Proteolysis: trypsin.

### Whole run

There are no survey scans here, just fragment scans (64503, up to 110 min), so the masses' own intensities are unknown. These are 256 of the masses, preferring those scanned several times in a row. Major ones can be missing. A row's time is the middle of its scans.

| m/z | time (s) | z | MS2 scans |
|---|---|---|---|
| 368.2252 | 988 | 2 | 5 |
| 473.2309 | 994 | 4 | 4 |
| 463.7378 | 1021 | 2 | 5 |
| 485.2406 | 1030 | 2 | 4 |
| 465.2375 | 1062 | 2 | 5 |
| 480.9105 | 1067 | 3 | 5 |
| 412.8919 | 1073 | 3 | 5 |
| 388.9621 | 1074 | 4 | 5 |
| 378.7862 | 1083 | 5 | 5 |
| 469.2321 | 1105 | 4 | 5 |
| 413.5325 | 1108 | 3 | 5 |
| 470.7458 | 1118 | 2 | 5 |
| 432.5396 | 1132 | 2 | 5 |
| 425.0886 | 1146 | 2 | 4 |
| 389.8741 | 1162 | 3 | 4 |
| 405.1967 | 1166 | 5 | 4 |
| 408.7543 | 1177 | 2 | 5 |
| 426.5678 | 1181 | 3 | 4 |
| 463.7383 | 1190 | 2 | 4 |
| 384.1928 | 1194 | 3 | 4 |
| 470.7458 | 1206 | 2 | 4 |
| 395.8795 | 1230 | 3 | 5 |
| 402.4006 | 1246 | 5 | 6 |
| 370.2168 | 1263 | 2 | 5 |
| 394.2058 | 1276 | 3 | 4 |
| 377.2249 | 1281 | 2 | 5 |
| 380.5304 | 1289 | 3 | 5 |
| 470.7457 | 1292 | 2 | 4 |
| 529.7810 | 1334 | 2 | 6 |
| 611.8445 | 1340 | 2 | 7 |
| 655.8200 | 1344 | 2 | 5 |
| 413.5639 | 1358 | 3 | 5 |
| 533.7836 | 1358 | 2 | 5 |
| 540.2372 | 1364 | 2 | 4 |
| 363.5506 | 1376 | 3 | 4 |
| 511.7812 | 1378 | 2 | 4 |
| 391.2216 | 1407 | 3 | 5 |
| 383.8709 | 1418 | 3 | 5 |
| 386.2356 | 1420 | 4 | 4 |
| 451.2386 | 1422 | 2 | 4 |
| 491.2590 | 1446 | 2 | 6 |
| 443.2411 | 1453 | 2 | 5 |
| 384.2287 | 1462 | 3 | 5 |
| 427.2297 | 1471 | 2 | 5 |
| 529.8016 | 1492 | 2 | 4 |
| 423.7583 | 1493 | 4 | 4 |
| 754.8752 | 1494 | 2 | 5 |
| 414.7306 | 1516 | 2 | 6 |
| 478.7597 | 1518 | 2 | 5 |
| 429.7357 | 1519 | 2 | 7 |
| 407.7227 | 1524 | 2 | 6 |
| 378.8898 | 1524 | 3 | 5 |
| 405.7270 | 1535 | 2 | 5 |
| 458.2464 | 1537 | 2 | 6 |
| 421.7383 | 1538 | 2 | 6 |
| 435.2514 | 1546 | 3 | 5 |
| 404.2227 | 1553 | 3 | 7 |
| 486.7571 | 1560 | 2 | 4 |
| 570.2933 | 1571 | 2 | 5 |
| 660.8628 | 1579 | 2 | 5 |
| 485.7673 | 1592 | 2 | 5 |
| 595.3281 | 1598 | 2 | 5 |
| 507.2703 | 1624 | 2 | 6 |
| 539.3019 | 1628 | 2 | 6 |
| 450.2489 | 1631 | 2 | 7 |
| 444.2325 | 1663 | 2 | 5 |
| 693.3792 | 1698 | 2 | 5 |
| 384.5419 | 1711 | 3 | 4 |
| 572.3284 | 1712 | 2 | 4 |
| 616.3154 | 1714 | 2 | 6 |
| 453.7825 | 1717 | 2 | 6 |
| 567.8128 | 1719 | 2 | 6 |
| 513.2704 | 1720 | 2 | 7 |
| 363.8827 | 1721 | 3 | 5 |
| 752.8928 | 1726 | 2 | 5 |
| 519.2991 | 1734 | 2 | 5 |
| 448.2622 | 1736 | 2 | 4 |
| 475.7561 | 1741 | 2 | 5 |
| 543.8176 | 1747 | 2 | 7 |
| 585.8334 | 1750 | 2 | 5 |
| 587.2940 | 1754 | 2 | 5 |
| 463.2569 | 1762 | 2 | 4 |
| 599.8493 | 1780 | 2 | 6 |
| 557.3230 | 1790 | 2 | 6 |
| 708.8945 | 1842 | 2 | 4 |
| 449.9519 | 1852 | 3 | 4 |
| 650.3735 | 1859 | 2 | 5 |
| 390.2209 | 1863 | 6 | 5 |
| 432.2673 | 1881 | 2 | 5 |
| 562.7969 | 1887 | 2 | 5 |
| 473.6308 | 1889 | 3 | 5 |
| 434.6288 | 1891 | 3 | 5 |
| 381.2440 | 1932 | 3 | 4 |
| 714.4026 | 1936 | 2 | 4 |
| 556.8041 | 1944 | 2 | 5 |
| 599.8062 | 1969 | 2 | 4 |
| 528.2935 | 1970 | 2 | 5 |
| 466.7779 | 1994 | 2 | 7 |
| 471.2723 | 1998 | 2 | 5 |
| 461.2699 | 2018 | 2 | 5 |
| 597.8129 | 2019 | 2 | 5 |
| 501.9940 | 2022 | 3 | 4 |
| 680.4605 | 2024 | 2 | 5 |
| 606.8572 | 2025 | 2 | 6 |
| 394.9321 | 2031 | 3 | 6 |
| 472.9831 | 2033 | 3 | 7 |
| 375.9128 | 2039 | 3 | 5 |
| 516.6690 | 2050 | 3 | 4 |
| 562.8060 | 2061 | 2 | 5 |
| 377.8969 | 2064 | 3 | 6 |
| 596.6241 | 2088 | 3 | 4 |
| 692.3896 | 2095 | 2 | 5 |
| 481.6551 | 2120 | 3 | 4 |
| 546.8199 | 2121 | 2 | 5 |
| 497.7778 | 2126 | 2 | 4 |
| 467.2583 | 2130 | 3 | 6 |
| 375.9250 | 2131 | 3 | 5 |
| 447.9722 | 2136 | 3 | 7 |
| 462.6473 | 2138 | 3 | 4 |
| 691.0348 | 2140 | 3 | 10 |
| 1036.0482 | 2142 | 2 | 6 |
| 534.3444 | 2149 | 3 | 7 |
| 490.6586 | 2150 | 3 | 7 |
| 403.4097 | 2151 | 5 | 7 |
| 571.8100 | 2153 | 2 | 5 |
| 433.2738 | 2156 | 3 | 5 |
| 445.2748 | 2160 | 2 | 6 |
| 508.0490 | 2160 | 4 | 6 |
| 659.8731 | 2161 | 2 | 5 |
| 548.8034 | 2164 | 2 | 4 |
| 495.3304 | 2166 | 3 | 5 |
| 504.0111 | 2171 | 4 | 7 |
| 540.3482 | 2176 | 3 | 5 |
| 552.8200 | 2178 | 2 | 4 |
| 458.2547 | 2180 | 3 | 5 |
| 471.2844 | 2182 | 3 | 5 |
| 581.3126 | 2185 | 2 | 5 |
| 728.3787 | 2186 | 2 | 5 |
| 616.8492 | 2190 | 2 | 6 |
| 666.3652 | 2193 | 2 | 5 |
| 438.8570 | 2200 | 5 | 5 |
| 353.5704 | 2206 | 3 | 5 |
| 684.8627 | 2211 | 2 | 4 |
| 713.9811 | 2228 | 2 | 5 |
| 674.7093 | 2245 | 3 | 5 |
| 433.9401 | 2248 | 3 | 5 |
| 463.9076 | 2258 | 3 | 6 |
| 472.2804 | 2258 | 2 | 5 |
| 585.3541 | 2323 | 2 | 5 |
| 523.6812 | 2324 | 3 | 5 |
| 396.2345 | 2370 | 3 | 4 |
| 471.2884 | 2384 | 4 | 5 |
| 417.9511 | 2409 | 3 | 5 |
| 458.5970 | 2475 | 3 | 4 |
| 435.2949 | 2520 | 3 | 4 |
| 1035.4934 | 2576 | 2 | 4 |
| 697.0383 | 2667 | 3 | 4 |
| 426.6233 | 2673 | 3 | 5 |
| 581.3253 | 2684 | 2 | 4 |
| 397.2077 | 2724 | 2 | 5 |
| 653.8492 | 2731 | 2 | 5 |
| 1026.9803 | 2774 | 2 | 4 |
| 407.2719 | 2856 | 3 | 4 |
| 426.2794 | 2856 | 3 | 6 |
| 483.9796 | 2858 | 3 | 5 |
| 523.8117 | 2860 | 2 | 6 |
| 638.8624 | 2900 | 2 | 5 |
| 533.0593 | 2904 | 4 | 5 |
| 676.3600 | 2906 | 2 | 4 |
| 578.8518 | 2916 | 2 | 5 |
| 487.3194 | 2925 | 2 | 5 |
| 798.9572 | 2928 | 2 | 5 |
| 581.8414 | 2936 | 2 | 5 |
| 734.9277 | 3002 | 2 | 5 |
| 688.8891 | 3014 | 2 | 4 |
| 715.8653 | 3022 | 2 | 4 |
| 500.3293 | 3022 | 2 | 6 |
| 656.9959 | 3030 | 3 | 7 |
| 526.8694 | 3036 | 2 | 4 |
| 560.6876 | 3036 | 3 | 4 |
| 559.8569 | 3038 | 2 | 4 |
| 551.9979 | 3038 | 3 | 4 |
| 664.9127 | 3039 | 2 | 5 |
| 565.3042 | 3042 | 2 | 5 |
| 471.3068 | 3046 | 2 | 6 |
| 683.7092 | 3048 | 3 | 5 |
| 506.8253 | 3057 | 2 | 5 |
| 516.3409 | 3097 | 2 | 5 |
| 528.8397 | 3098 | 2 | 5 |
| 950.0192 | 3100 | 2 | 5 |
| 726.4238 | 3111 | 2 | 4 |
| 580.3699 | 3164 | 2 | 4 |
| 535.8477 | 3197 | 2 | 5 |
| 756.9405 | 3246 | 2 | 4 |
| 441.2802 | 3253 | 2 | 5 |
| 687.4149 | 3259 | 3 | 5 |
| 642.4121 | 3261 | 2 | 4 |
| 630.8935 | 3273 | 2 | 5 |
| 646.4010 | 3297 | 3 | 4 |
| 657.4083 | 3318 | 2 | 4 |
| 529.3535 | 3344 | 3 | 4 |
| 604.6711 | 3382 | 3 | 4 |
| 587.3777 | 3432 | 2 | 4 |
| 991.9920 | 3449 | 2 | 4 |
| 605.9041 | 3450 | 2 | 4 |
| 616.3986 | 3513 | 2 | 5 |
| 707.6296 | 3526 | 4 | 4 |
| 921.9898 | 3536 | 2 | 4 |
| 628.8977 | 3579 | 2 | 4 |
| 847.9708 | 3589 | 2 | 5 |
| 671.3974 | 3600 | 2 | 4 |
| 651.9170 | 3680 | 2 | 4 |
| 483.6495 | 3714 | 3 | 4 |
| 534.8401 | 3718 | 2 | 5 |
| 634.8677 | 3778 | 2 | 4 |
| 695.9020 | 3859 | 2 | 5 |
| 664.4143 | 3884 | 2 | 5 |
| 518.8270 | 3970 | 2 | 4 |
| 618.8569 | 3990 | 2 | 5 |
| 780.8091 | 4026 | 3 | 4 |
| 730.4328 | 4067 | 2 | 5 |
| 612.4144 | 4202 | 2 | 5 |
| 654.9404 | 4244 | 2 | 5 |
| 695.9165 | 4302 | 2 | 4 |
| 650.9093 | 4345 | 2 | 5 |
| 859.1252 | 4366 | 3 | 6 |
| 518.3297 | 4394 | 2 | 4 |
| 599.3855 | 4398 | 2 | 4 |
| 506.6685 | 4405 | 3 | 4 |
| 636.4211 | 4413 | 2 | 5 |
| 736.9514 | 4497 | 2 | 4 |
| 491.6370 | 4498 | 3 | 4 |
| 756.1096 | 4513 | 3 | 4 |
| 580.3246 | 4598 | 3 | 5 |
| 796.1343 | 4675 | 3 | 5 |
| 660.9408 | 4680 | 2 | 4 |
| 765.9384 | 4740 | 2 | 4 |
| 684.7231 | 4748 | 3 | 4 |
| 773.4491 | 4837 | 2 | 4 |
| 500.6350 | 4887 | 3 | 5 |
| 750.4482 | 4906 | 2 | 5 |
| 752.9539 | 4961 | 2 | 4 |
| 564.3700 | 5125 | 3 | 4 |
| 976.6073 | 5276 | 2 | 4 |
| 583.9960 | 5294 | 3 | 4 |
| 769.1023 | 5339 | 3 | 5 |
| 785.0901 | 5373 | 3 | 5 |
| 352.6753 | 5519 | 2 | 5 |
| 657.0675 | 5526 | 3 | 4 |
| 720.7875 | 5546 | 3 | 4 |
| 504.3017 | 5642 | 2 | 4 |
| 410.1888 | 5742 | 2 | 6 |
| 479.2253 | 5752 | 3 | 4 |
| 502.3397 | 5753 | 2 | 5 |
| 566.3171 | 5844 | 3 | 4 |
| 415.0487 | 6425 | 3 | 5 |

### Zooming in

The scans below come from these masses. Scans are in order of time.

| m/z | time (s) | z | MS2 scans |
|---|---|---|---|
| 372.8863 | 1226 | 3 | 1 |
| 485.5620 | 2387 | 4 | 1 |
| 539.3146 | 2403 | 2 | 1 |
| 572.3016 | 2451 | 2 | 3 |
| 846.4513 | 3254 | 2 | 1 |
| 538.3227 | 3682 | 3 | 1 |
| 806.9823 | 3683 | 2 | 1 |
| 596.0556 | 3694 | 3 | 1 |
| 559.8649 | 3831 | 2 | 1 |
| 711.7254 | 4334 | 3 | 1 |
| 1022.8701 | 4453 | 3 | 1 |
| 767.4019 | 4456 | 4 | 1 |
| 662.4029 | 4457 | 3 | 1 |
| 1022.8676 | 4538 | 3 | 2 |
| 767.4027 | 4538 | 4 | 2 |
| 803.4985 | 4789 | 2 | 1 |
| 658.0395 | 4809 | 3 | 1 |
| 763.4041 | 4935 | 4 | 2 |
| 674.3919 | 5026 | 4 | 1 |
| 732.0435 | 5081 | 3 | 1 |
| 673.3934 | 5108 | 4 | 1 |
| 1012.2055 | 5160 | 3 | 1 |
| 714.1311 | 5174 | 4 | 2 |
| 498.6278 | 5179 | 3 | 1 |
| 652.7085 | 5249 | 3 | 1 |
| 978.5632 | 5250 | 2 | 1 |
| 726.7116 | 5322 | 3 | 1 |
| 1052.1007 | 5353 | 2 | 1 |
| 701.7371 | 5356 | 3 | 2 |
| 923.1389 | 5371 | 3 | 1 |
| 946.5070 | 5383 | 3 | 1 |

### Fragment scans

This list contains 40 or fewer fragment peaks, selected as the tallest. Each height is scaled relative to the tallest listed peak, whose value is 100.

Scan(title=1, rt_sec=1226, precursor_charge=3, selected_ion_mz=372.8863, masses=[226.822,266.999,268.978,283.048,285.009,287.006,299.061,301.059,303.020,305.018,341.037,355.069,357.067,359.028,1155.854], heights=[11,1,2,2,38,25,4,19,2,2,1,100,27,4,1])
Assignments: no ion series assigned
Sequences that fit: no reliable match

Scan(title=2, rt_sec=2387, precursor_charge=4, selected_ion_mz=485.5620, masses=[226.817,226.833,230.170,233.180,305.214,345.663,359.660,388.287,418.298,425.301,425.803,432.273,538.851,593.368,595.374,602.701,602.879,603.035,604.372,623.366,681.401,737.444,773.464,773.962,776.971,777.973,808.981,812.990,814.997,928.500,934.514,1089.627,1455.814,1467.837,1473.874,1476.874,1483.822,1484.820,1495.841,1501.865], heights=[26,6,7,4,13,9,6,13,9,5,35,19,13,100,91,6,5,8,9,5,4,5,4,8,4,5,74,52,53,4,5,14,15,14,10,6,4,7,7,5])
Assignments: intact tag 305.214 | b1+ 418.298 | b2++ 425.803 | y4++ 432.273 | b4++ 538.851 | b5++ 602.879 | y6+ 1089.627
Sequences that fit:
1. (+304.21)-LK(+304.21)PEQQK(+304.21)R [fair, 70%]

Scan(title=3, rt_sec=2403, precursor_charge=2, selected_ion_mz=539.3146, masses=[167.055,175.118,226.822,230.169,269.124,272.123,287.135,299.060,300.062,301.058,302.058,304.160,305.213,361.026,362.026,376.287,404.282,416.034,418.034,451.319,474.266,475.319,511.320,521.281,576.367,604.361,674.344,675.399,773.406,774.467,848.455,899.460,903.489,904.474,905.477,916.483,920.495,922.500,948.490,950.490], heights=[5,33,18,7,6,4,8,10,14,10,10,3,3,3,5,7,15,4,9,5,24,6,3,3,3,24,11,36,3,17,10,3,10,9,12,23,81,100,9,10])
Assignments: y1+ 175.118 | internal-AEA 272.123 | y2-NH3+ 287.135 | y2+ 304.160 | intact tag 305.213 | a1+ 376.287 | b1+ 404.282 | y4+ 474.266 | b2+ 475.319 | a3+ 576.367 | b3+ 604.361 | y6+ 674.344 | b4+ 675.399 | b5+ 774.467
Sequences that fit:
1. (+304.21)-VAEAVER [firm, 99%]

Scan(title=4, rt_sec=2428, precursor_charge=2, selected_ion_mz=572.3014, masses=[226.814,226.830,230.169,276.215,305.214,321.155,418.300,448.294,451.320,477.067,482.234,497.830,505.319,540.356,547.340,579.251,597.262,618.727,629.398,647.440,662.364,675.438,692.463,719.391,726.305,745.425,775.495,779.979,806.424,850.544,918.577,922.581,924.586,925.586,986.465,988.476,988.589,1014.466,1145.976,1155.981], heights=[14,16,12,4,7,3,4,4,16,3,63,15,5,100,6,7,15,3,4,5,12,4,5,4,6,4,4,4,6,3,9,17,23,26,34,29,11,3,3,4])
Assignments: intact tag 305.214 | y2-NH3+ 321.155 | b1+ 418.300 | y4+ 482.234 | b2+ 547.340 | y5-H2O+ 579.251 | y5+ 597.262 | b3+ 662.364 | b4+ 719.391 | y6+ 726.305 | b5+ 806.424
Sequences that fit:
1. (+304.21)-LEDGSYR [firm, 99%]

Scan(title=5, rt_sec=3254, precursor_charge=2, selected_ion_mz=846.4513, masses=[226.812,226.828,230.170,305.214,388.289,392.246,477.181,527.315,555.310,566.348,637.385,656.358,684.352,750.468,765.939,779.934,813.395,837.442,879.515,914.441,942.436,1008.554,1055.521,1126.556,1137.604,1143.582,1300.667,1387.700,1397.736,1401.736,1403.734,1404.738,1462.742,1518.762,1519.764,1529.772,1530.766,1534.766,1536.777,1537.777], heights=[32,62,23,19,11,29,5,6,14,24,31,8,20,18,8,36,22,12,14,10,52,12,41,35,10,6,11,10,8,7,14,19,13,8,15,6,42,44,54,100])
Assignments: intact tag 305.214 | b1+ 392.246 | a2+ 527.315 | b2+ 555.310 | y2+ 566.348 | y3+ 637.385 | a3+ 656.358 | b3+ 684.352 | y4+ 750.468 | b8++ 779.934 | b4+ 813.395 | p-H2O++ 837.442 | y5+ 879.515 | a5+ 914.441 | b5+ 942.436 | y6+ 1008.554 | b6+ 1055.521 | b7+ 1126.556 | y7+ 1137.604 | y8+ 1300.667
Sequences that fit:
1. (+304.21)-SYEEELAK(+304.21)D [firm, 99%]

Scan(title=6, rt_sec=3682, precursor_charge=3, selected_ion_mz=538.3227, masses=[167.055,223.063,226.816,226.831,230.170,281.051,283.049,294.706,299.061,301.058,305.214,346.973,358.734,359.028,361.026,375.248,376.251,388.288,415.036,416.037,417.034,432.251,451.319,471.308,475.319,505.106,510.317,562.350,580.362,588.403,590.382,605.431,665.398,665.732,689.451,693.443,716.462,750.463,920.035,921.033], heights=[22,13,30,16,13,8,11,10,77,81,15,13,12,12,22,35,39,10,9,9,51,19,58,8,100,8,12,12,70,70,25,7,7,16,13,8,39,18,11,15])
Assignments: intact tag 305.214 | b1+ 376.251 | y1+ 451.319 | b2+ 475.319 | y2-H2O+ 562.350 | y2+ 580.362 | b3+ 588.403 | y3+ 693.443 | b4+ 716.462 | y4+ 750.463
Sequences that fit:
1. (+304.21)-AVLQM(+15.99)GLEK(+304.21) [firm, 99%]

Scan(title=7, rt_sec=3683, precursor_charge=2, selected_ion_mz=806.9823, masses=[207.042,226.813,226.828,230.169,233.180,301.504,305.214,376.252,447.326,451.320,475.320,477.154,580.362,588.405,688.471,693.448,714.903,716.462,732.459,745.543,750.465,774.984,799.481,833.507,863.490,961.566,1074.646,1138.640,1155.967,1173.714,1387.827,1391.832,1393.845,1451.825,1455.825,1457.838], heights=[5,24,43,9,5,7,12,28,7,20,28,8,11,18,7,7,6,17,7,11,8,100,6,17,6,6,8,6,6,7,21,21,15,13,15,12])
Same neutral mass as scan 6, in a different charge state and at about the same time. The peaks in common include scan 6's b1+, b2+, b3+, b4+, y1+, y2+, y3+ and y4+.
Assignments: intact tag 305.214 | b1+ 376.252 | a2+ 447.326 | y1+ 451.320 | b2+ 475.320 | y2+ 580.362 | b3+ 588.405 | a4+ 688.471 | y3+ 693.448 | b4+ 716.462 | y4-H2O+ 732.459 | y4+ 750.465 | p-CH4SO++ 774.984 | y5-CH4SO+ 833.507 | b5+ 863.490 | y6-CH4SO+ 961.566 | y7-CH4SO+ 1074.646 | y7+ 1138.640 | y8-CH4SO+ 1173.714
Sequences that fit:
1. (+304.21)-AVLQM(+15.99)GLEK(+304.21) [firm, 99%]

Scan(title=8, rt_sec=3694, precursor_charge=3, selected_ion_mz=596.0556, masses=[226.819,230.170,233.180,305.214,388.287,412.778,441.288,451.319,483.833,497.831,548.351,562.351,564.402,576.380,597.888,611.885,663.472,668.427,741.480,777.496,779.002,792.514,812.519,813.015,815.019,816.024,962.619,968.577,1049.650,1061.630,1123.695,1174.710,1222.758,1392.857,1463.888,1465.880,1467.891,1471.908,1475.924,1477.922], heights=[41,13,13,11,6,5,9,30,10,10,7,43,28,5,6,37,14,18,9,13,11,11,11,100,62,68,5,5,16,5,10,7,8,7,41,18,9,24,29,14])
Assignments: intact tag 305.214 | b2++ 412.778 | b3++ 441.288 | y1+ 451.319 | b4++ 497.831 | b5++ 562.351 | y2+ 564.402 | b6++ 611.885 | y3+ 663.472 | b7++ 668.427 | y4+ 792.514 | y6+ 962.619 | y7+ 1049.650 | b5+ 1123.695 | b6+ 1222.758
Sequences that fit:
1. (+304.21)-K(+304.21)SGLEVLK(+304.21) [firm, 99%]

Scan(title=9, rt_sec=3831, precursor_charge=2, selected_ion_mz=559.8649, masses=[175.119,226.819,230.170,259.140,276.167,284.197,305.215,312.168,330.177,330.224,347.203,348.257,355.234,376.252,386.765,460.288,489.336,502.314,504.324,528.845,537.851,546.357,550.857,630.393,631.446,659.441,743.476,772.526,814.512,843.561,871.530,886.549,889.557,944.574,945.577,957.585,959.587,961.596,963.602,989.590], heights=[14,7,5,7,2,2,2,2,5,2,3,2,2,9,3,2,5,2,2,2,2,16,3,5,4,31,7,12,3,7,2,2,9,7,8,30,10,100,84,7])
Assignments: y1+ 175.119 | y2-NH3+ 259.140 | y2+ 276.167 | internal-LGI 284.197 | intact tag 305.215 | y3-NH3+ 330.177 | y3+ 347.203 | a1+ 348.257 | internal-GIIA 355.234 | b1+ 376.252 | y4+ 460.288 | b2+ 489.336 | b3+ 546.357 | p-H2O++ 550.857 | y6+ 630.393 | a4+ 631.446 | b4+ 659.441 | y7+ 743.476 | b5+ 772.526 | b6+ 843.561
Sequences that fit:
1. (+304.21)-ALGIIATR [firm, 99%]

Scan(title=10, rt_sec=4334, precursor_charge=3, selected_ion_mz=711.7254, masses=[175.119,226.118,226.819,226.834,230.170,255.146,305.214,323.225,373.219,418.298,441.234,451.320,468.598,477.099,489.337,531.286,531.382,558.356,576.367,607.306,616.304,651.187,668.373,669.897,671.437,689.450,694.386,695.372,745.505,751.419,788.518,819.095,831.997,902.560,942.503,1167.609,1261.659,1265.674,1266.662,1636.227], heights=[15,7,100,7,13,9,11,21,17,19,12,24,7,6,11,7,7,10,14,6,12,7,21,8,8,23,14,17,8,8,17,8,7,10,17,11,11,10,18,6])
Assignments: y1+ 175.119 | intact tag 305.214 | b1+ 418.298 | b2+ 489.337 | y4+ 531.286 | b3-H2O+ 558.356 | b3+ 576.367 | y10-H2O++ 607.306 | y10++ 616.304 | b4-H2O+ 671.437 | b4+ 689.450 | b5+ 788.518 | b6+ 902.560 | y8-CH4SO+ 942.503 | y10-CH4SO+ 1167.609
Sequences that fit:
1. (+304.21)-LASLVNPQTM(+15.99)QVENIR [firm, 99%]

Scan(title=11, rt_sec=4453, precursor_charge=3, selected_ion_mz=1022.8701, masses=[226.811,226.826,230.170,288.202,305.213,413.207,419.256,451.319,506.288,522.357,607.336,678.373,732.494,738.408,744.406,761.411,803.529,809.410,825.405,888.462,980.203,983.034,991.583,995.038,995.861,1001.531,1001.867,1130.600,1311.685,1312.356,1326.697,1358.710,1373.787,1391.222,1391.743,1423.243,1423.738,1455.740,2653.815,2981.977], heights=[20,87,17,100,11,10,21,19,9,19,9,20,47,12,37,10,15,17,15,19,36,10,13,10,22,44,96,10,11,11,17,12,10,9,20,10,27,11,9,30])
Assignments: y2+ 288.202 | intact tag 305.213 | b1+ 419.256 | b2+ 506.288 | b3+ 607.336 | b4+ 678.373 | y6+ 744.406 | b5-CH4SO+ 761.411 | b5+ 825.405 | p-CH4SO+++ 1001.531 | p-CH4SO+++ iso1 1001.867 | y9-CH4SO+ 1373.787
Sequences that fit:
1. (+304.21)-NSTAM(+15.99)LTTFNEVNM(+15.99)K(+304.21)PIMDLR [good, 90%]

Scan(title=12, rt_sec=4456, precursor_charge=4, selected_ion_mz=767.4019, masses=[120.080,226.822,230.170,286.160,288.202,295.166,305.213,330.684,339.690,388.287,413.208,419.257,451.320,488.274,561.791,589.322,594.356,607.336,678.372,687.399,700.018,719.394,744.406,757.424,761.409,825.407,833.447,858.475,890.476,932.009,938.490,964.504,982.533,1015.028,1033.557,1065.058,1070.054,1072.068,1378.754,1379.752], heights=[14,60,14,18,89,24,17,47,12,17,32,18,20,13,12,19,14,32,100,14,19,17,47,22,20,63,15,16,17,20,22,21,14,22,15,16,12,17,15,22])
The same neutral mass as scan 11, in a different charge state and at about the same time. Recurring here: that scan's b1+, b3+, b4+, b5+, y2+ and y6+.
Assignments: imm. F 120.080 | y2+ 288.202 | intact tag 305.213 | b1+ 419.257 | b2-H2O+ 488.274 | b3-H2O+ 589.322 | b3+ 607.336 | b4+ 678.372 | y9-CH4SO++ 687.399 | y9++ 719.394 | y6+ 744.406 | b5-CH4SO+ 761.409 | b5+ 825.407 | y11++ 833.447 | y12-CH4SO++ 858.475 | y12++ 890.476 | b6+ 938.490 | y15++ 1065.058
Sequences that fit:
1. (+304.21)-NSTAM(+15.99)LTTFNEVNM(+15.99)K(+304.21)PIMDLR [firm, 98%]

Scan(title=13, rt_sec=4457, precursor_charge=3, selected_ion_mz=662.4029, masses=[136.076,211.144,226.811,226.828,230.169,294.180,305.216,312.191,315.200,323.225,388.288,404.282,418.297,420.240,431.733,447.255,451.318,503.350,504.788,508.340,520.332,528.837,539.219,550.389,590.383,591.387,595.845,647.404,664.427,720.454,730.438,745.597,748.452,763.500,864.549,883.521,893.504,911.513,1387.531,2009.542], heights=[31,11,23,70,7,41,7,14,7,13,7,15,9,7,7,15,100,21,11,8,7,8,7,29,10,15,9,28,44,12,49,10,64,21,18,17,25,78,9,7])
Assignments: imm. Y 136.076 | internal-PL 211.144 | internal-PLT-H2O 294.180 | intact tag 305.216 | internal-PLT 312.191 | b1+ 404.282 | y1+ 451.318 | b2+ 503.350 | y7-H2O++ 528.837 | y2+ 550.389 | b3+ 590.383 | b4+ 647.404 | y3+ 664.427 | a5+ 720.454 | b5-H2O+ 730.438 | b5+ 748.452 | y4+ 763.500 | y5+ 864.549 | a6+ 883.521 | b6-H2O+ 893.504 | b6+ 911.513
Sequences that fit:
1. (+304.21)-VVSGTYPLTVNVK(+304.21) [firm, 99%]

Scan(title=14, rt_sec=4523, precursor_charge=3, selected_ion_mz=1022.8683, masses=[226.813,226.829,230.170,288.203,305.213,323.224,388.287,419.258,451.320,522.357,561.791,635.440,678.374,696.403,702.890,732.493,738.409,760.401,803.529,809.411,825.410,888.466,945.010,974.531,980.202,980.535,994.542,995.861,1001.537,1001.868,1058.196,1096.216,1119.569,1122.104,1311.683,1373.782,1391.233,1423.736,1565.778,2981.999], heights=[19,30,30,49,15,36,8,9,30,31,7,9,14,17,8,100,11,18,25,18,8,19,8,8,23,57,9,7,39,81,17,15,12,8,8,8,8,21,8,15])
The same neutral mass as scan 12, in a different charge state. A modification may sit on another residue here, which would move the fragments between the two sites. Shared peaks include scan 12's b1+, b4+, b5+ and y2+.
Assignments: y2+ 288.203 | intact tag 305.213 | b1+ 419.258 | b4+ 678.374 | y6-CH4SO+ 696.403 | y6+ 760.401 | b5+ 825.410 | p-CH4SO+++ 1001.537 | p-CH4SO+++ iso1 1001.868 | y9-CH4SO+ 1373.782
Sequences that fit:
1. (+304.21)-NSTAM(+15.99)LTTFNEVNMK(+304.21)PIM(+15.99)DLR [tentative, 50%]
2. (+304.21)-NSTAMLTTFNEVNM(+15.99)K(+304.21)PIM(+15.99)DLR [speculative, 35%]

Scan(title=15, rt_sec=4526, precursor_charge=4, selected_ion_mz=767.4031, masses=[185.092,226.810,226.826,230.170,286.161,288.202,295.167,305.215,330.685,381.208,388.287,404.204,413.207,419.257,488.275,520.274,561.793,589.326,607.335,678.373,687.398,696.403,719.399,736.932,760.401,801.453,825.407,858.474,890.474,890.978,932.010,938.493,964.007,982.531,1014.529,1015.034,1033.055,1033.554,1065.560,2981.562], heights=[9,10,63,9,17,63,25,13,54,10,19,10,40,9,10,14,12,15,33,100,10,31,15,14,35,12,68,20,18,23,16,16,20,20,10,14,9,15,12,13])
Same precursor as scan 12. A modification may sit on another residue here, which would move the fragments between the two sites. The peaks in common include that scan's b1+, b3+, b4+, b5+, b6+, y2+, y9++ and y12++.
Assignments: y2+ 288.202 | intact tag 305.215 | b1+ 419.257 | b2-H2O+ 488.275 | b3-H2O+ 589.326 | b3+ 607.335 | b4+ 678.373 | y9-CH4SO++ 687.398 | y6-CH4SO+ 696.403 | y9++ 719.399 | y6+ 760.401 | b5+ 825.407 | y12-CH4SO++ 858.474 | y12++ 890.474 | y12++ iso1 890.978 | y13-CH4SO++ 932.010 | b6+ 938.493 | y13++ 964.007 | y14-CH4SO++ 982.531 | y14++ 1014.529 | y14++ iso1 1015.034
Sequences that fit:
1. (+304.21)-NSTAM(+15.99)LTTFNEVNMK(+304.21)PIM(+15.99)DLR [good, 95%]

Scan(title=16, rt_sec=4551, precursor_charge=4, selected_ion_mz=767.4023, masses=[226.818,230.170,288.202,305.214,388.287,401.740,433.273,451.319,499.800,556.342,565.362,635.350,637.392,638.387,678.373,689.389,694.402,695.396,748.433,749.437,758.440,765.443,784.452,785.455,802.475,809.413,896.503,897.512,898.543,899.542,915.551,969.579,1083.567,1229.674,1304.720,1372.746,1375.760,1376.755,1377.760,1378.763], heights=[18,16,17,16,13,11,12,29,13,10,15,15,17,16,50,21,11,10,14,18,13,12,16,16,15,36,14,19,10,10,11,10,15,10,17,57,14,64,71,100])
Assignments: y2+ 288.202 | intact tag 305.214 | b4+ 678.373 | b5+ 809.413
Sequences that fit:
1. (+304.21)-NSTAMLTTFNEVNM(+15.99)K(+304.21)PIM(+15.99)DLR [tentative, 60%]

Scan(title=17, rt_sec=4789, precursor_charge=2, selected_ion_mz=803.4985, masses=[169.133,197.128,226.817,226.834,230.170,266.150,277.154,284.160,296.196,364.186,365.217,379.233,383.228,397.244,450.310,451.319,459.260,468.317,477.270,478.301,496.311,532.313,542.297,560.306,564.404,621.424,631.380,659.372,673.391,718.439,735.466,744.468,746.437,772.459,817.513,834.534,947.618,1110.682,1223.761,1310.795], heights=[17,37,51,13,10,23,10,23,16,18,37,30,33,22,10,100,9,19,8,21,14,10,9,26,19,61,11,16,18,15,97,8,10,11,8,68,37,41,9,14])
Assignments: a2+ 169.133 | b2+ 197.128 | internal-PVS-H2O 266.150 | internal-IY 277.154 | internal-PVS 284.160 | b3+ 296.196 | internal-SIY 364.186 | b4-H2O+ 365.217 | b4+ 383.228 | internal-PVSI 397.244 | y1+ 451.319 | a5+ 468.317 | internal-SIYL 477.270 | b5-H2O+ 478.301 | b5+ 496.311 | internal-PVSIY 560.306 | y2+ 564.404 | y3+ 621.424 | a6+ 631.380 | b6+ 659.372 | internal-PVSIYL 673.391 | y4-NH3+ 718.439 | y4+ 735.466 | a7+ 744.468 | b7+ 772.459 | y5-NH3+ 817.513 | y5+ 834.534 | y6+ 947.618 | y7+ 1110.682 | y8+ 1223.761 | y9+ 1310.795
Sequences that fit:
1. VPVSIYLVNGIK(+304.21) [firm, 99%]

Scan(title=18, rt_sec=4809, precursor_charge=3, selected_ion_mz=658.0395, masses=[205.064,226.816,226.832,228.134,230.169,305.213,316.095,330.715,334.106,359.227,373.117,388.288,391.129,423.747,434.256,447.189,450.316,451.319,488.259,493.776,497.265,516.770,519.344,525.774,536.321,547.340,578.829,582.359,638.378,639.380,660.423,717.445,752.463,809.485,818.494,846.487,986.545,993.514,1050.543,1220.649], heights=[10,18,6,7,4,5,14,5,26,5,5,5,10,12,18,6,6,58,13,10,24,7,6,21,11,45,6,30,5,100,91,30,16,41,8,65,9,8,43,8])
Assignments: internal-M(+15.99)G 205.064 | internal-GLG 228.134 | intact tag 305.213 | internal-GEM(+15.99)-H2O 316.095 | internal-GEM(+15.99) 334.106 | internal-GEM(+15.99)G 391.129 | b1+ 434.256 | internal-LGEM(+15.99) 447.189 | y1+ 451.319 | a2+ 519.344 | b2+ 547.340 | y2+ 582.359 | y3+ 639.380 | b3+ 660.423 | b4+ 717.445 | y4+ 752.463 | y5+ 809.485 | a5+ 818.494 | b5+ 846.487 | b7-CH4SO+ 986.545 | b6+ 993.514 | b7+ 1050.543 | b9+ 1220.649
Sequences that fit:
1. (+304.21)-EILGEM(+15.99)GLGLGMK(+304.21) [firm, 99%]

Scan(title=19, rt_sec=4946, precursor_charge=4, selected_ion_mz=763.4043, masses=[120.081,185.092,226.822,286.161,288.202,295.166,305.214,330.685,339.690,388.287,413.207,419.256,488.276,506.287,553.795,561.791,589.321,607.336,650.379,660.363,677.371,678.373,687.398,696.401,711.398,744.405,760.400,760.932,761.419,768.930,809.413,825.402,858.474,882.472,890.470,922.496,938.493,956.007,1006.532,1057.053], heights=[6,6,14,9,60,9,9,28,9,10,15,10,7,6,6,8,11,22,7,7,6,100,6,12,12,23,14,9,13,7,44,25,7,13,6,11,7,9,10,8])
Against scan 12, the neutral mass is about 15.99 Da lighter. The peaks in common include that scan's b1+, b3+, b4+, b5+, b6+, y2+ and y6+. Shifted by that mass, divided by the ion's charge: scan 12's y9++ to 711.398, y12++ to 882.472, y15++ to 1057.053.
Assignments: imm. F 120.081 | y2+ 288.202 | intact tag 305.214 | b1+ 419.256 | b2-H2O+ 488.276 | b2+ 506.287 | b3-H2O+ 589.321 | b3+ 607.336 | a4+ 650.379 | b4-H2O+ 660.363 | b4+ 678.373 | y9++ 711.398 | y6+ 744.405 | y10++ 760.932 | b5+ 825.402 | y12++ 882.472 | b6+ 938.493 | y13++ 956.007 | y14++ 1006.532 | y15++ 1057.053
Sequences that fit:
1. (+304.21)-NSTAM(+15.99)LTTFNEVNMK(+304.21)PIMDLR [firm, 99%]

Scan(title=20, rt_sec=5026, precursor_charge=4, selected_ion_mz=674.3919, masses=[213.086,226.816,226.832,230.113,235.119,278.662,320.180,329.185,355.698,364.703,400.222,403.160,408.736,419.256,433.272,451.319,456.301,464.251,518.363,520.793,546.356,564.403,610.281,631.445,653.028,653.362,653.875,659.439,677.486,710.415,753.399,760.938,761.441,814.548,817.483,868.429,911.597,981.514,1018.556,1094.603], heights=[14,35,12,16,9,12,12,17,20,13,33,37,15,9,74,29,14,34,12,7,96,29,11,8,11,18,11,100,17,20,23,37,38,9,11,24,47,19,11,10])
Assignments: internal-PD 213.086 | internal-HP 235.119 | internal-PDW(+3.99) 403.160 | b1+ 433.272 | y1+ 451.319 | y5++ 456.301 | a2+ 518.363 | b2+ 546.356 | y2+ 564.403 | a3+ 631.445 | y8++ 653.875 | b3+ 659.439 | y3+ 677.486 | y9++ 710.415 | y10++ 760.938 | y10++ iso1 761.441 | y4+ 814.548 | y11++ 817.483 | y5+ 911.597 | y14++ 1018.556
Sequences that fit:
1. (+304.21)-QILPDW(+3.99)LTIEEHPHLLK(+304.21) [good, 85%]

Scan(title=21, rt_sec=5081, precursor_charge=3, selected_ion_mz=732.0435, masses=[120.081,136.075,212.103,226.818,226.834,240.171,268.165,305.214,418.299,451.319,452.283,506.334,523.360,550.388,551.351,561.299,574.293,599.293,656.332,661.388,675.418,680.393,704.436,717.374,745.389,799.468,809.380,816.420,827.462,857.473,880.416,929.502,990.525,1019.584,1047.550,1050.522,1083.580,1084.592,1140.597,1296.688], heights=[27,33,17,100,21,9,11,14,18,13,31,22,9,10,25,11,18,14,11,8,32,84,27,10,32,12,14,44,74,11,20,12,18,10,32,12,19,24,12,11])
Assignments: imm. F 120.081 | imm. Y 136.075 | internal-GPG 212.103 | internal-PGL 268.165 | intact tag 305.214 | b1+ 452.283 | a2+ 523.360 | b2+ 551.351 | y5+ 561.299 | y11++ 574.293 | b3+ 680.393 | a4+ 799.468 | y7+ 809.380 | y8-CH4SO+ 816.420 | b4+ 827.462 | y8+ 880.416 | y9-CH4SO+ 929.502 | b5+ 990.525 | b6+ 1047.550 | y10+ 1050.522 | y11-CH4SO+ 1083.580 | y11-CH4SO+ iso1 1084.592 | y12-CH4SO+ 1140.597 | b9-H2O+ 1296.688
Sequences that fit:
1. (+304.21)-FVEFYGPGLATM(+15.99)SLADR [firm, 99%]

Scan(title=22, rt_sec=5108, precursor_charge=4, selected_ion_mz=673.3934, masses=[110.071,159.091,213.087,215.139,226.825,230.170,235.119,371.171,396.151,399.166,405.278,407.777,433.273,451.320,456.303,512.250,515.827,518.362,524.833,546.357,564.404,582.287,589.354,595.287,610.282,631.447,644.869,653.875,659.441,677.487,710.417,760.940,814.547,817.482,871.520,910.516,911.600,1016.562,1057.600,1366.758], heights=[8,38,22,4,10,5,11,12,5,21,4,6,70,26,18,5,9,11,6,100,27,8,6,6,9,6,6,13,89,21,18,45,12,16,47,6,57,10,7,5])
Relative to scan 20, this peptide measures about 3.99 Da lighter. Shared peaks include scan 20's y3+, y4+, y5+, y5++, y8++, y9++, y10++ and y11++. Shifted by that mass, divided by the ion's charge: scan 20's y14++ to 1016.562.
Assignments: imm. H 110.071 | imm. W 159.091 | internal-PD 213.087 | internal-LT 215.139 | internal-HP 235.119 | internal-EEH 396.151 | internal-PDW 399.166 | a1+ 405.278 | y4++ 407.777 | b1+ 433.273 | y1+ 451.320 | y5++ 456.303 | internal-LPDW 512.250 | a2+ 518.362 | y6++ 524.833 | b2+ 546.357 | y2+ 564.404 | y7++ 589.354 | a3+ 631.447 | y8-H2O++ 644.869 | y8++ 653.875 | b3+ 659.441 | y3+ 677.487 | y9++ 710.417 | y10++ 760.940 | y4+ 814.547 | y11++ 817.482 | b5+ 871.520 | y12++ 910.516 | y5+ 911.600 | y14++ 1016.562 | b6+ 1057.600
Sequences that fit:
1. (+304.21)-QILPDWLTIEEHPHLLK(+304.21) [firm, 99%]

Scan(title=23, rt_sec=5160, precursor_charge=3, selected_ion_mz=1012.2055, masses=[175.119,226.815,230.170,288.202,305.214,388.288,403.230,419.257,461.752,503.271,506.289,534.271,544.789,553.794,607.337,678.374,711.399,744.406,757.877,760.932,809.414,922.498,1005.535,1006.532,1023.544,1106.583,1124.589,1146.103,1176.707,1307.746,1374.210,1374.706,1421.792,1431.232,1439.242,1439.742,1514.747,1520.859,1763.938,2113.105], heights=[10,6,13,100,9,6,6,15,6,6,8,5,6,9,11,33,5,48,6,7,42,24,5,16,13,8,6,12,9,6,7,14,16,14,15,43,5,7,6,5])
Relative to scan 19, this peptide measures about 15.99 Da lighter. Shared peaks include that scan's b2+, b3+, b4+, y2+, y6+, y9++, y10++ and y14++. Shifted by that mass: that scan's b5+ to 809.414, b6+ to 922.498.
Assignments: y1+ 175.119 | y2+ 288.202 | intact tag 305.214 | y3+ 403.230 | b1+ 419.257 | b2+ 506.289 | y4+ 534.271 | b3+ 607.337 | b4+ 678.374 | y9++ 711.399 | y6+ 744.406 | y10++ 760.932 | b5+ 809.414 | b6+ 922.498 | b7-H2O+ 1005.535 | y14++ 1006.532 | b7+ 1023.544 | b8-H2O+ 1106.583 | b8+ 1124.589 | b15++ 1146.103 | y7+ 1176.707 | y8+ 1307.746 | b19++ 1374.210 | b19++ iso1 1374.706 | y9+ 1421.792 | b11+ 1514.747 | y10+ 1520.859 | y12+ 1763.938 | y15+ 2113.105
Sequences that fit:
1. (+304.21)-NSTAMLTTFNEVNMK(+304.21)PIMDLR [firm, 99%]

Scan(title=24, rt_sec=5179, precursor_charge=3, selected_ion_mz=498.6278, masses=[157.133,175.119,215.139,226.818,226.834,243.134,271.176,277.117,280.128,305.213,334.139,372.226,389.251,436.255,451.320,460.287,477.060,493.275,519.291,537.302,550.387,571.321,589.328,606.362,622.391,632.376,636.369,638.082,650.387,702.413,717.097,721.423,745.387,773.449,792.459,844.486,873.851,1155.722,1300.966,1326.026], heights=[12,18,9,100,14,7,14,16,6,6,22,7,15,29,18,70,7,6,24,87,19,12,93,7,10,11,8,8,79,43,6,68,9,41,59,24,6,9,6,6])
Assignments: y1+ 175.119 | internal-TL 215.139 | internal-LE 243.134 | y2-NH3+ 271.176 | intact tag 305.213 | y3-NH3+ 372.226 | y3+ 389.251 | b1+ 436.255 | y4+ 460.287 | b2-H2O+ 519.291 | b2+ 537.302 | y5-H2O+ 571.321 | y5+ 589.328 | a3+ 622.391 | b3-H2O+ 632.376 | b3+ 650.387 | y6+ 702.413 | b4+ 721.423 | y7+ 773.449 | b5+ 792.459 | y8+ 844.486
Sequences that fit:
1. (+304.21)-MTLAALEATLR [firm, 99%]

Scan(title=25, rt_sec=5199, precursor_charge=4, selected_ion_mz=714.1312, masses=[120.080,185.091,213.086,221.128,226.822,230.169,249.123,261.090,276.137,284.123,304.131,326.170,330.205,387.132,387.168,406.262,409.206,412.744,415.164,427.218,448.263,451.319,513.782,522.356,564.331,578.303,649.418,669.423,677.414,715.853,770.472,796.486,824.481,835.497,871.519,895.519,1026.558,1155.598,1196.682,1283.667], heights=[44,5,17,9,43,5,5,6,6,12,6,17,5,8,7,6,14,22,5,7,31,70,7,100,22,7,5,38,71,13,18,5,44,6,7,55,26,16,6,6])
Assignments: imm. F 120.080 | internal-PD-CO 185.091 | internal-PD 213.086 | internal-TF-CO 221.128 | internal-TF 249.123 | internal-ME 261.090 | internal-APD 284.123 | internal-M(+15.99)GV 304.131 | internal-PDL 326.170 | b1+ 406.262 | internal-PDLT 427.218 | y1+ 451.319 | y2+ 522.356 | b3+ 564.331 | a4+ 649.418 | y3+ 669.423 | b4+ 677.414 | y4+ 770.472 | a5+ 796.486 | b5+ 824.481 | y5+ 871.519 | b6+ 895.519 | b7+ 1026.558 | b8+ 1155.598 | y8+ 1196.682 | b9+ 1283.667
Sequences that fit:
1. (+304.21)-TGTLFAMEQM(+15.99)GVAPDLTTFAK(+304.21) [firm, 99%]

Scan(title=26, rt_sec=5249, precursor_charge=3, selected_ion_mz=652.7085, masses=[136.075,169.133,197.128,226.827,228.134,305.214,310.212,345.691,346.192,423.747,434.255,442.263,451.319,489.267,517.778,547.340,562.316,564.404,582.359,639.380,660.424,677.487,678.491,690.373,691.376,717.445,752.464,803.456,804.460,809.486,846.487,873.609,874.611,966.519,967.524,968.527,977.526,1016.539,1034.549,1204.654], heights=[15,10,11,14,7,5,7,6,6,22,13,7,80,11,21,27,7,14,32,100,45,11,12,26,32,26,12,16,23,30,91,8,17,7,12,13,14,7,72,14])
Against scan 18, this peptide measures about 15.99 Da lighter. The peaks in common include scan 18's b3+, b4+, b5+, y1+, y2+, y3+, y4+ and y5+. Moved by the same mass: that scan's b6+ to 977.526, b7+ to 1034.549, b9+ to 1204.654.
Assignments: internal-GLG 228.134 | intact tag 305.214 | b1+ 434.255 | y1+ 451.319 | b2+ 547.340 | y2+ 582.359 | y3+ 639.380 | b3+ 660.424 | b4+ 717.445 | y4+ 752.464 | y5+ 809.486 | b5+ 846.487 | b6+ 977.526 | b7-H2O+ 1016.539 | b7+ 1034.549 | b9+ 1204.654
Sequences that fit:
1. (+304.21)-EILGEMGLGLGMK(+304.21) [firm, 99%]
Another precursor seems to contribute: (+304.21)-GAEQIYIPVLIK(+304.21) (3+, m/z 651.41): b3+ 562.316 | y2+ 564.404 | y3+ 677.487 | b4+ 690.373 | b5+ 803.456 | y5+ 873.609 | b6+ 966.519

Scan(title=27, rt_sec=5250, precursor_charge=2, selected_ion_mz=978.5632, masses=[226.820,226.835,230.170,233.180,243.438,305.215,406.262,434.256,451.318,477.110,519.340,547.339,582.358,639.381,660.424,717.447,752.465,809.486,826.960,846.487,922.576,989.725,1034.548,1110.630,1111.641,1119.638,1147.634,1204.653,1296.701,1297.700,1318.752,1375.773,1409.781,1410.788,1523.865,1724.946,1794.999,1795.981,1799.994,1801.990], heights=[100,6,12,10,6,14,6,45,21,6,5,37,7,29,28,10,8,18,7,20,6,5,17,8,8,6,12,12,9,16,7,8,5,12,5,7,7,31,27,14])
The same neutral mass as scan 26, in a different charge state and at about the same time. Shared peaks include scan 26's b5+, b7+, b9+, y1+, y2+, y3+, y4+ and y5+.
Assignments: intact tag 305.215 | a1+ 406.262 | b1+ 434.256 | y1+ 451.318 | a2+ 519.340 | b2+ 547.339 | y2+ 582.358 | y3+ 639.381 | b3+ 660.424 | b4+ 717.447 | y4+ 752.465 | y5+ 809.486 | b5+ 846.487 | y6+ 922.576 | b7+ 1034.548 | y8+ 1110.630 | y8+ iso1 1111.641 | a8+ 1119.638 | b8+ 1147.634 | b9+ 1204.653 | y10+ 1296.701 | y11+ 1409.781
Sequences that fit:
1. (+304.21)-EILGEMGLGLGMK(+304.21) [firm, 99%]

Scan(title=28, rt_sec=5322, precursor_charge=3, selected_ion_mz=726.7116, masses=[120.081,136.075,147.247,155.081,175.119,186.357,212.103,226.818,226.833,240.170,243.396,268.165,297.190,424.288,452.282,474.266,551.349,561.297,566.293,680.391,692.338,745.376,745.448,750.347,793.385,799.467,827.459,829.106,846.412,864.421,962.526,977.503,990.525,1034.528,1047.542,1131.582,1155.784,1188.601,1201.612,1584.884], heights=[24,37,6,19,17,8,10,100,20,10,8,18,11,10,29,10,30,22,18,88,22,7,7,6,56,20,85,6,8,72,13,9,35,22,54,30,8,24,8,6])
Relative to scan 21, this peptide measures about 16.00 Da lighter. Recurring here: that scan's b1+, b2+, b3+, b4+, b5+, b6+ and y5+. Shifted by that mass, divided by the ion's charge: scan 21's y7+ to 793.385, y8+ to 864.421, y10+ to 1034.528, y11++ to 566.293.
Assignments: imm. F 120.081 | imm. Y 136.075 | internal-GP 155.081 | y1+ 175.119 | internal-GPG 212.103 | internal-PGL 268.165 | a1+ 424.288 | b1+ 452.282 | y4+ 474.266 | b2+ 551.349 | y5+ 561.297 | y11++ 566.293 | b3+ 680.391 | y6+ 692.338 | y7+ 793.385 | a4+ 799.467 | b4+ 827.459 | y8-H2O+ 846.412 | y8+ 864.421 | a5+ 962.526 | y9+ 977.503 | b5+ 990.525 | y10+ 1034.528 | b6+ 1047.542 | y11+ 1131.582 | y12+ 1188.601 | b8+ 1201.612
Sequences that fit:
1. (+304.21)-FVEFYGPGLATMSLADR [firm, 99%]

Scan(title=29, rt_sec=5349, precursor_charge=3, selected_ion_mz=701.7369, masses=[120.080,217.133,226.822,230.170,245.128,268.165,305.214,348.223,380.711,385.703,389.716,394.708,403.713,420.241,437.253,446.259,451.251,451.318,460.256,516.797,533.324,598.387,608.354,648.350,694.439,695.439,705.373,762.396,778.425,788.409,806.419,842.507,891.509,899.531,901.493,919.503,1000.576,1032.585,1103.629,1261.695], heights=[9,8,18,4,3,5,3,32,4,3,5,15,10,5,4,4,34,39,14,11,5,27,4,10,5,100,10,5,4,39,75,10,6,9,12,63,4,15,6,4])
Assignments: imm. F 120.080 | internal-FP-CO 217.133 | internal-FP 245.128 | intact tag 305.214 | y3++ 348.223 | b1+ 420.241 | y1+ 451.318 | b2+ 533.324 | y2+ 598.387 | b3+ 648.350 | y3+ 695.439 | b4+ 705.373 | a5+ 778.425 | b5-H2O+ 788.409 | b5+ 806.419 | y4+ 842.507 | a6+ 891.509 | y5+ 899.531 | b6-H2O+ 901.493 | b6+ 919.503 | y6+ 1000.576 | b7+ 1032.585 | b8+ 1103.629 | b10+ 1261.695
Sequences that fit:
1. (+304.21)-DLDGTILATGFPFK(+304.21) [firm, 99%]

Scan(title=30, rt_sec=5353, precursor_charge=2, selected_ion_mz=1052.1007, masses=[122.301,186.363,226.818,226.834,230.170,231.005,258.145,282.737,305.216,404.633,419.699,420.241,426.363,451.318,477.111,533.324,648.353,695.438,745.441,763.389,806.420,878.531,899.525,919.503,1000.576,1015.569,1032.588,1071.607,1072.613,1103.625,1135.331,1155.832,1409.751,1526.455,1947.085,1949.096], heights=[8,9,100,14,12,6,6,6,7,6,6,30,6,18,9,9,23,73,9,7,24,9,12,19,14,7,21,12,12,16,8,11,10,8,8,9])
Same neutral mass as scan 29, in a different charge state and at about the same time. Recurring here: that scan's b5+, b6+, b7+, b8+, y1+, y3+, y5+ and y6+.
Assignments: intact tag 305.216 | b1+ 420.241 | y1+ 451.318 | b2+ 533.324 | b3+ 648.353 | y3+ 695.438 | b5+ 806.420 | y5+ 899.525 | b6+ 919.503 | y6+ 1000.576 | b7+ 1032.588 | y7+ 1071.607 | y7+ iso1 1072.613 | b8+ 1103.625
Sequences that fit:
1. (+304.21)-DLDGTILATGFPFK(+304.21) [firm, 99%]

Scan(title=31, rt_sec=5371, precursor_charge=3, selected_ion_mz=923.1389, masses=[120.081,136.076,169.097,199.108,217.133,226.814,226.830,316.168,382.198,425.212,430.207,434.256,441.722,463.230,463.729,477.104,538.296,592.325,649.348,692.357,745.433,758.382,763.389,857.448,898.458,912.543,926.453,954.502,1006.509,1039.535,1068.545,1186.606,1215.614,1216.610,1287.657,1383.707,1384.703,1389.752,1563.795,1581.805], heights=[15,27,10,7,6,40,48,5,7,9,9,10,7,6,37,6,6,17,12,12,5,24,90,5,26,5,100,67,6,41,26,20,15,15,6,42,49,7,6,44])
Assignments: imm. F 120.081 | imm. Y 136.076 | internal-PA 169.097 | internal-PT 199.108 | internal-PAF 316.168 | y3+ 425.212 | internal-PAFN 430.207 | b1+ 434.256 | y4+ 538.296 | b3+ 592.325 | b4+ 649.348 | y12++ 692.357 | y6+ 758.382 | b5+ 763.389 | y7+ 857.448 | a6+ 898.458 | b6+ 926.453 | y8+ 954.502 | b7+ 1039.535 | y9+ 1068.545 | b8+ 1186.606 | y10+ 1215.614 | y10+ iso1 1216.610 | y12+ 1383.707 | b10+ 1384.703 | y14-H2O+ 1563.795 | y14+ 1581.805
Sequences that fit:
1. (+304.21)-EGTGNYIFPTPAFNPVGYIYSR [firm, 99%]

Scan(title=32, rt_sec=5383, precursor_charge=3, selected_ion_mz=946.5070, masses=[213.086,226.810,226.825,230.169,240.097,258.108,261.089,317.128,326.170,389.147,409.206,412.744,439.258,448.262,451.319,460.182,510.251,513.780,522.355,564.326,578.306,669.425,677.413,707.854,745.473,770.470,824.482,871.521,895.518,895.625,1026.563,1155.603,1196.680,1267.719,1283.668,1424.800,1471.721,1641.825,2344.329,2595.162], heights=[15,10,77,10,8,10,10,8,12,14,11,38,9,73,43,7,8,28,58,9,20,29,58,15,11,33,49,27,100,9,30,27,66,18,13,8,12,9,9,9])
Against scan 25, this peptide measures about 16.00 Da lighter. Recurring here: that scan's b8+, b9+, y1+, y2+, y3+, y4+, y5+ and y8+.
Assignments: internal-PD 213.086 | internal-EQ-H2O 240.097 | internal-EQ 258.108 | internal-ME 261.089 | internal-QMG 317.128 | internal-PDL 326.170 | internal-MEQ 389.147 | y1+ 451.319 | internal-AMEQ 460.182 | y2+ 522.355 | b3+ 564.326 | y3+ 669.425 | b4+ 677.413 | y4+ 770.470 | b5+ 824.482 | y5+ 871.521 | b6+ 895.518 | b7+ 1026.563 | b8+ 1155.603 | y8+ 1196.680 | y9+ 1267.719 | b9+ 1283.668 | b11+ 1471.721 | b13+ 1641.825
Sequences that fit:
1. (+304.21)-TGTLFAMEQMGVAPDLTTFAK(+304.21) [firm, 99%]

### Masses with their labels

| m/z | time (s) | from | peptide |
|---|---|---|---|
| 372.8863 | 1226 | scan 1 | unassigned |
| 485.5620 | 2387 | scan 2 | (+304.21)-LK(+304.21)PEQQK(+304.21)R (uncertain) |
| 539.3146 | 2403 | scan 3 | (+304.21)-VAEAVER |
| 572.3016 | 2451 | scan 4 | (+304.21)-LEDGSYR |
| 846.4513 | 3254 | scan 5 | (+304.21)-SYEEELAK(+304.21)D |
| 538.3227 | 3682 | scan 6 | (+304.21)-AVLQM(+15.99)GLEK(+304.21) |
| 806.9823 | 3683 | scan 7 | (+304.21)-AVLQM(+15.99)GLEK(+304.21) |
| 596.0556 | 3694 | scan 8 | (+304.21)-K(+304.21)SGLEVLK(+304.21) |
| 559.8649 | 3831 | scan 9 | (+304.21)-ALGIIATR |
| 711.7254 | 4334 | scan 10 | (+304.21)-LASLVNPQTM(+15.99)QVENIR |
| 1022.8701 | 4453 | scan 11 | (+304.21)-NSTAM(+15.99)LTTFNEVNM(+15.99)K(+304.21)PIMDLR |
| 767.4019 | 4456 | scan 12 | (+304.21)-NSTAM(+15.99)LTTFNEVNM(+15.99)K(+304.21)PIMDLR |
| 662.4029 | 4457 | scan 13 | (+304.21)-VVSGTYPLTVNVK(+304.21) |
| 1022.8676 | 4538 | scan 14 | (+304.21)-NSTAM(+15.99)LTTFNEVNMK(+304.21)PIM(+15.99)DLR (site uncertain) |
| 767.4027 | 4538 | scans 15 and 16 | (+304.21)-NSTAM(+15.99)LTTFNEVNMK(+304.21)PIM(+15.99)DLR |
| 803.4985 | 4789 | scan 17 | VPVSIYLVNGIK(+304.21) |
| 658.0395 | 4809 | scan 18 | (+304.21)-EILGEM(+15.99)GLGLGMK(+304.21) |
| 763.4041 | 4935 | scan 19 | (+304.21)-NSTAM(+15.99)LTTFNEVNMK(+304.21)PIMDLR |
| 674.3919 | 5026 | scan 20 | (+304.21)-QILPDW(+3.99)LTIEEHPHLLK(+304.21) |
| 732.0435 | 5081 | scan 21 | (+304.21)-FVEFYGPGLATM(+15.99)SLADR |
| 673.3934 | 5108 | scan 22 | (+304.21)-QILPDWLTIEEHPHLLK(+304.21) |
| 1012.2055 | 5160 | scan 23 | (+304.21)-NSTAMLTTFNEVNMK(+304.21)PIMDLR |
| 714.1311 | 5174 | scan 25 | (+304.21)-TGTLFAMEQM(+15.99)GVAPDLTTFAK(+304.21) |
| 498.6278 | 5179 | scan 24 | (+304.21)-MTLAALEATLR |
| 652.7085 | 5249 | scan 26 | (+304.21)-EILGEMGLGLGMK(+304.21) |
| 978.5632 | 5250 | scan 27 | (+304.21)-EILGEMGLGLGMK(+304.21) |
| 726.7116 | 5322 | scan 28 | (+304.21)-FVEFYGPGLATMSLADR |
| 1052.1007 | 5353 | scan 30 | (+304.21)-DLDGTILATGFPFK(+304.21) |
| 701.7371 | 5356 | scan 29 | (+304.21)-DLDGTILATGFPFK(+304.21) |
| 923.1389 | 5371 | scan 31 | (+304.21)-EGTGNYIFPTPAFNPVGYIYSR |
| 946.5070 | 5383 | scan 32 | (+304.21)-TGTLFAMEQMGVAPDLTTFAK(+304.21) |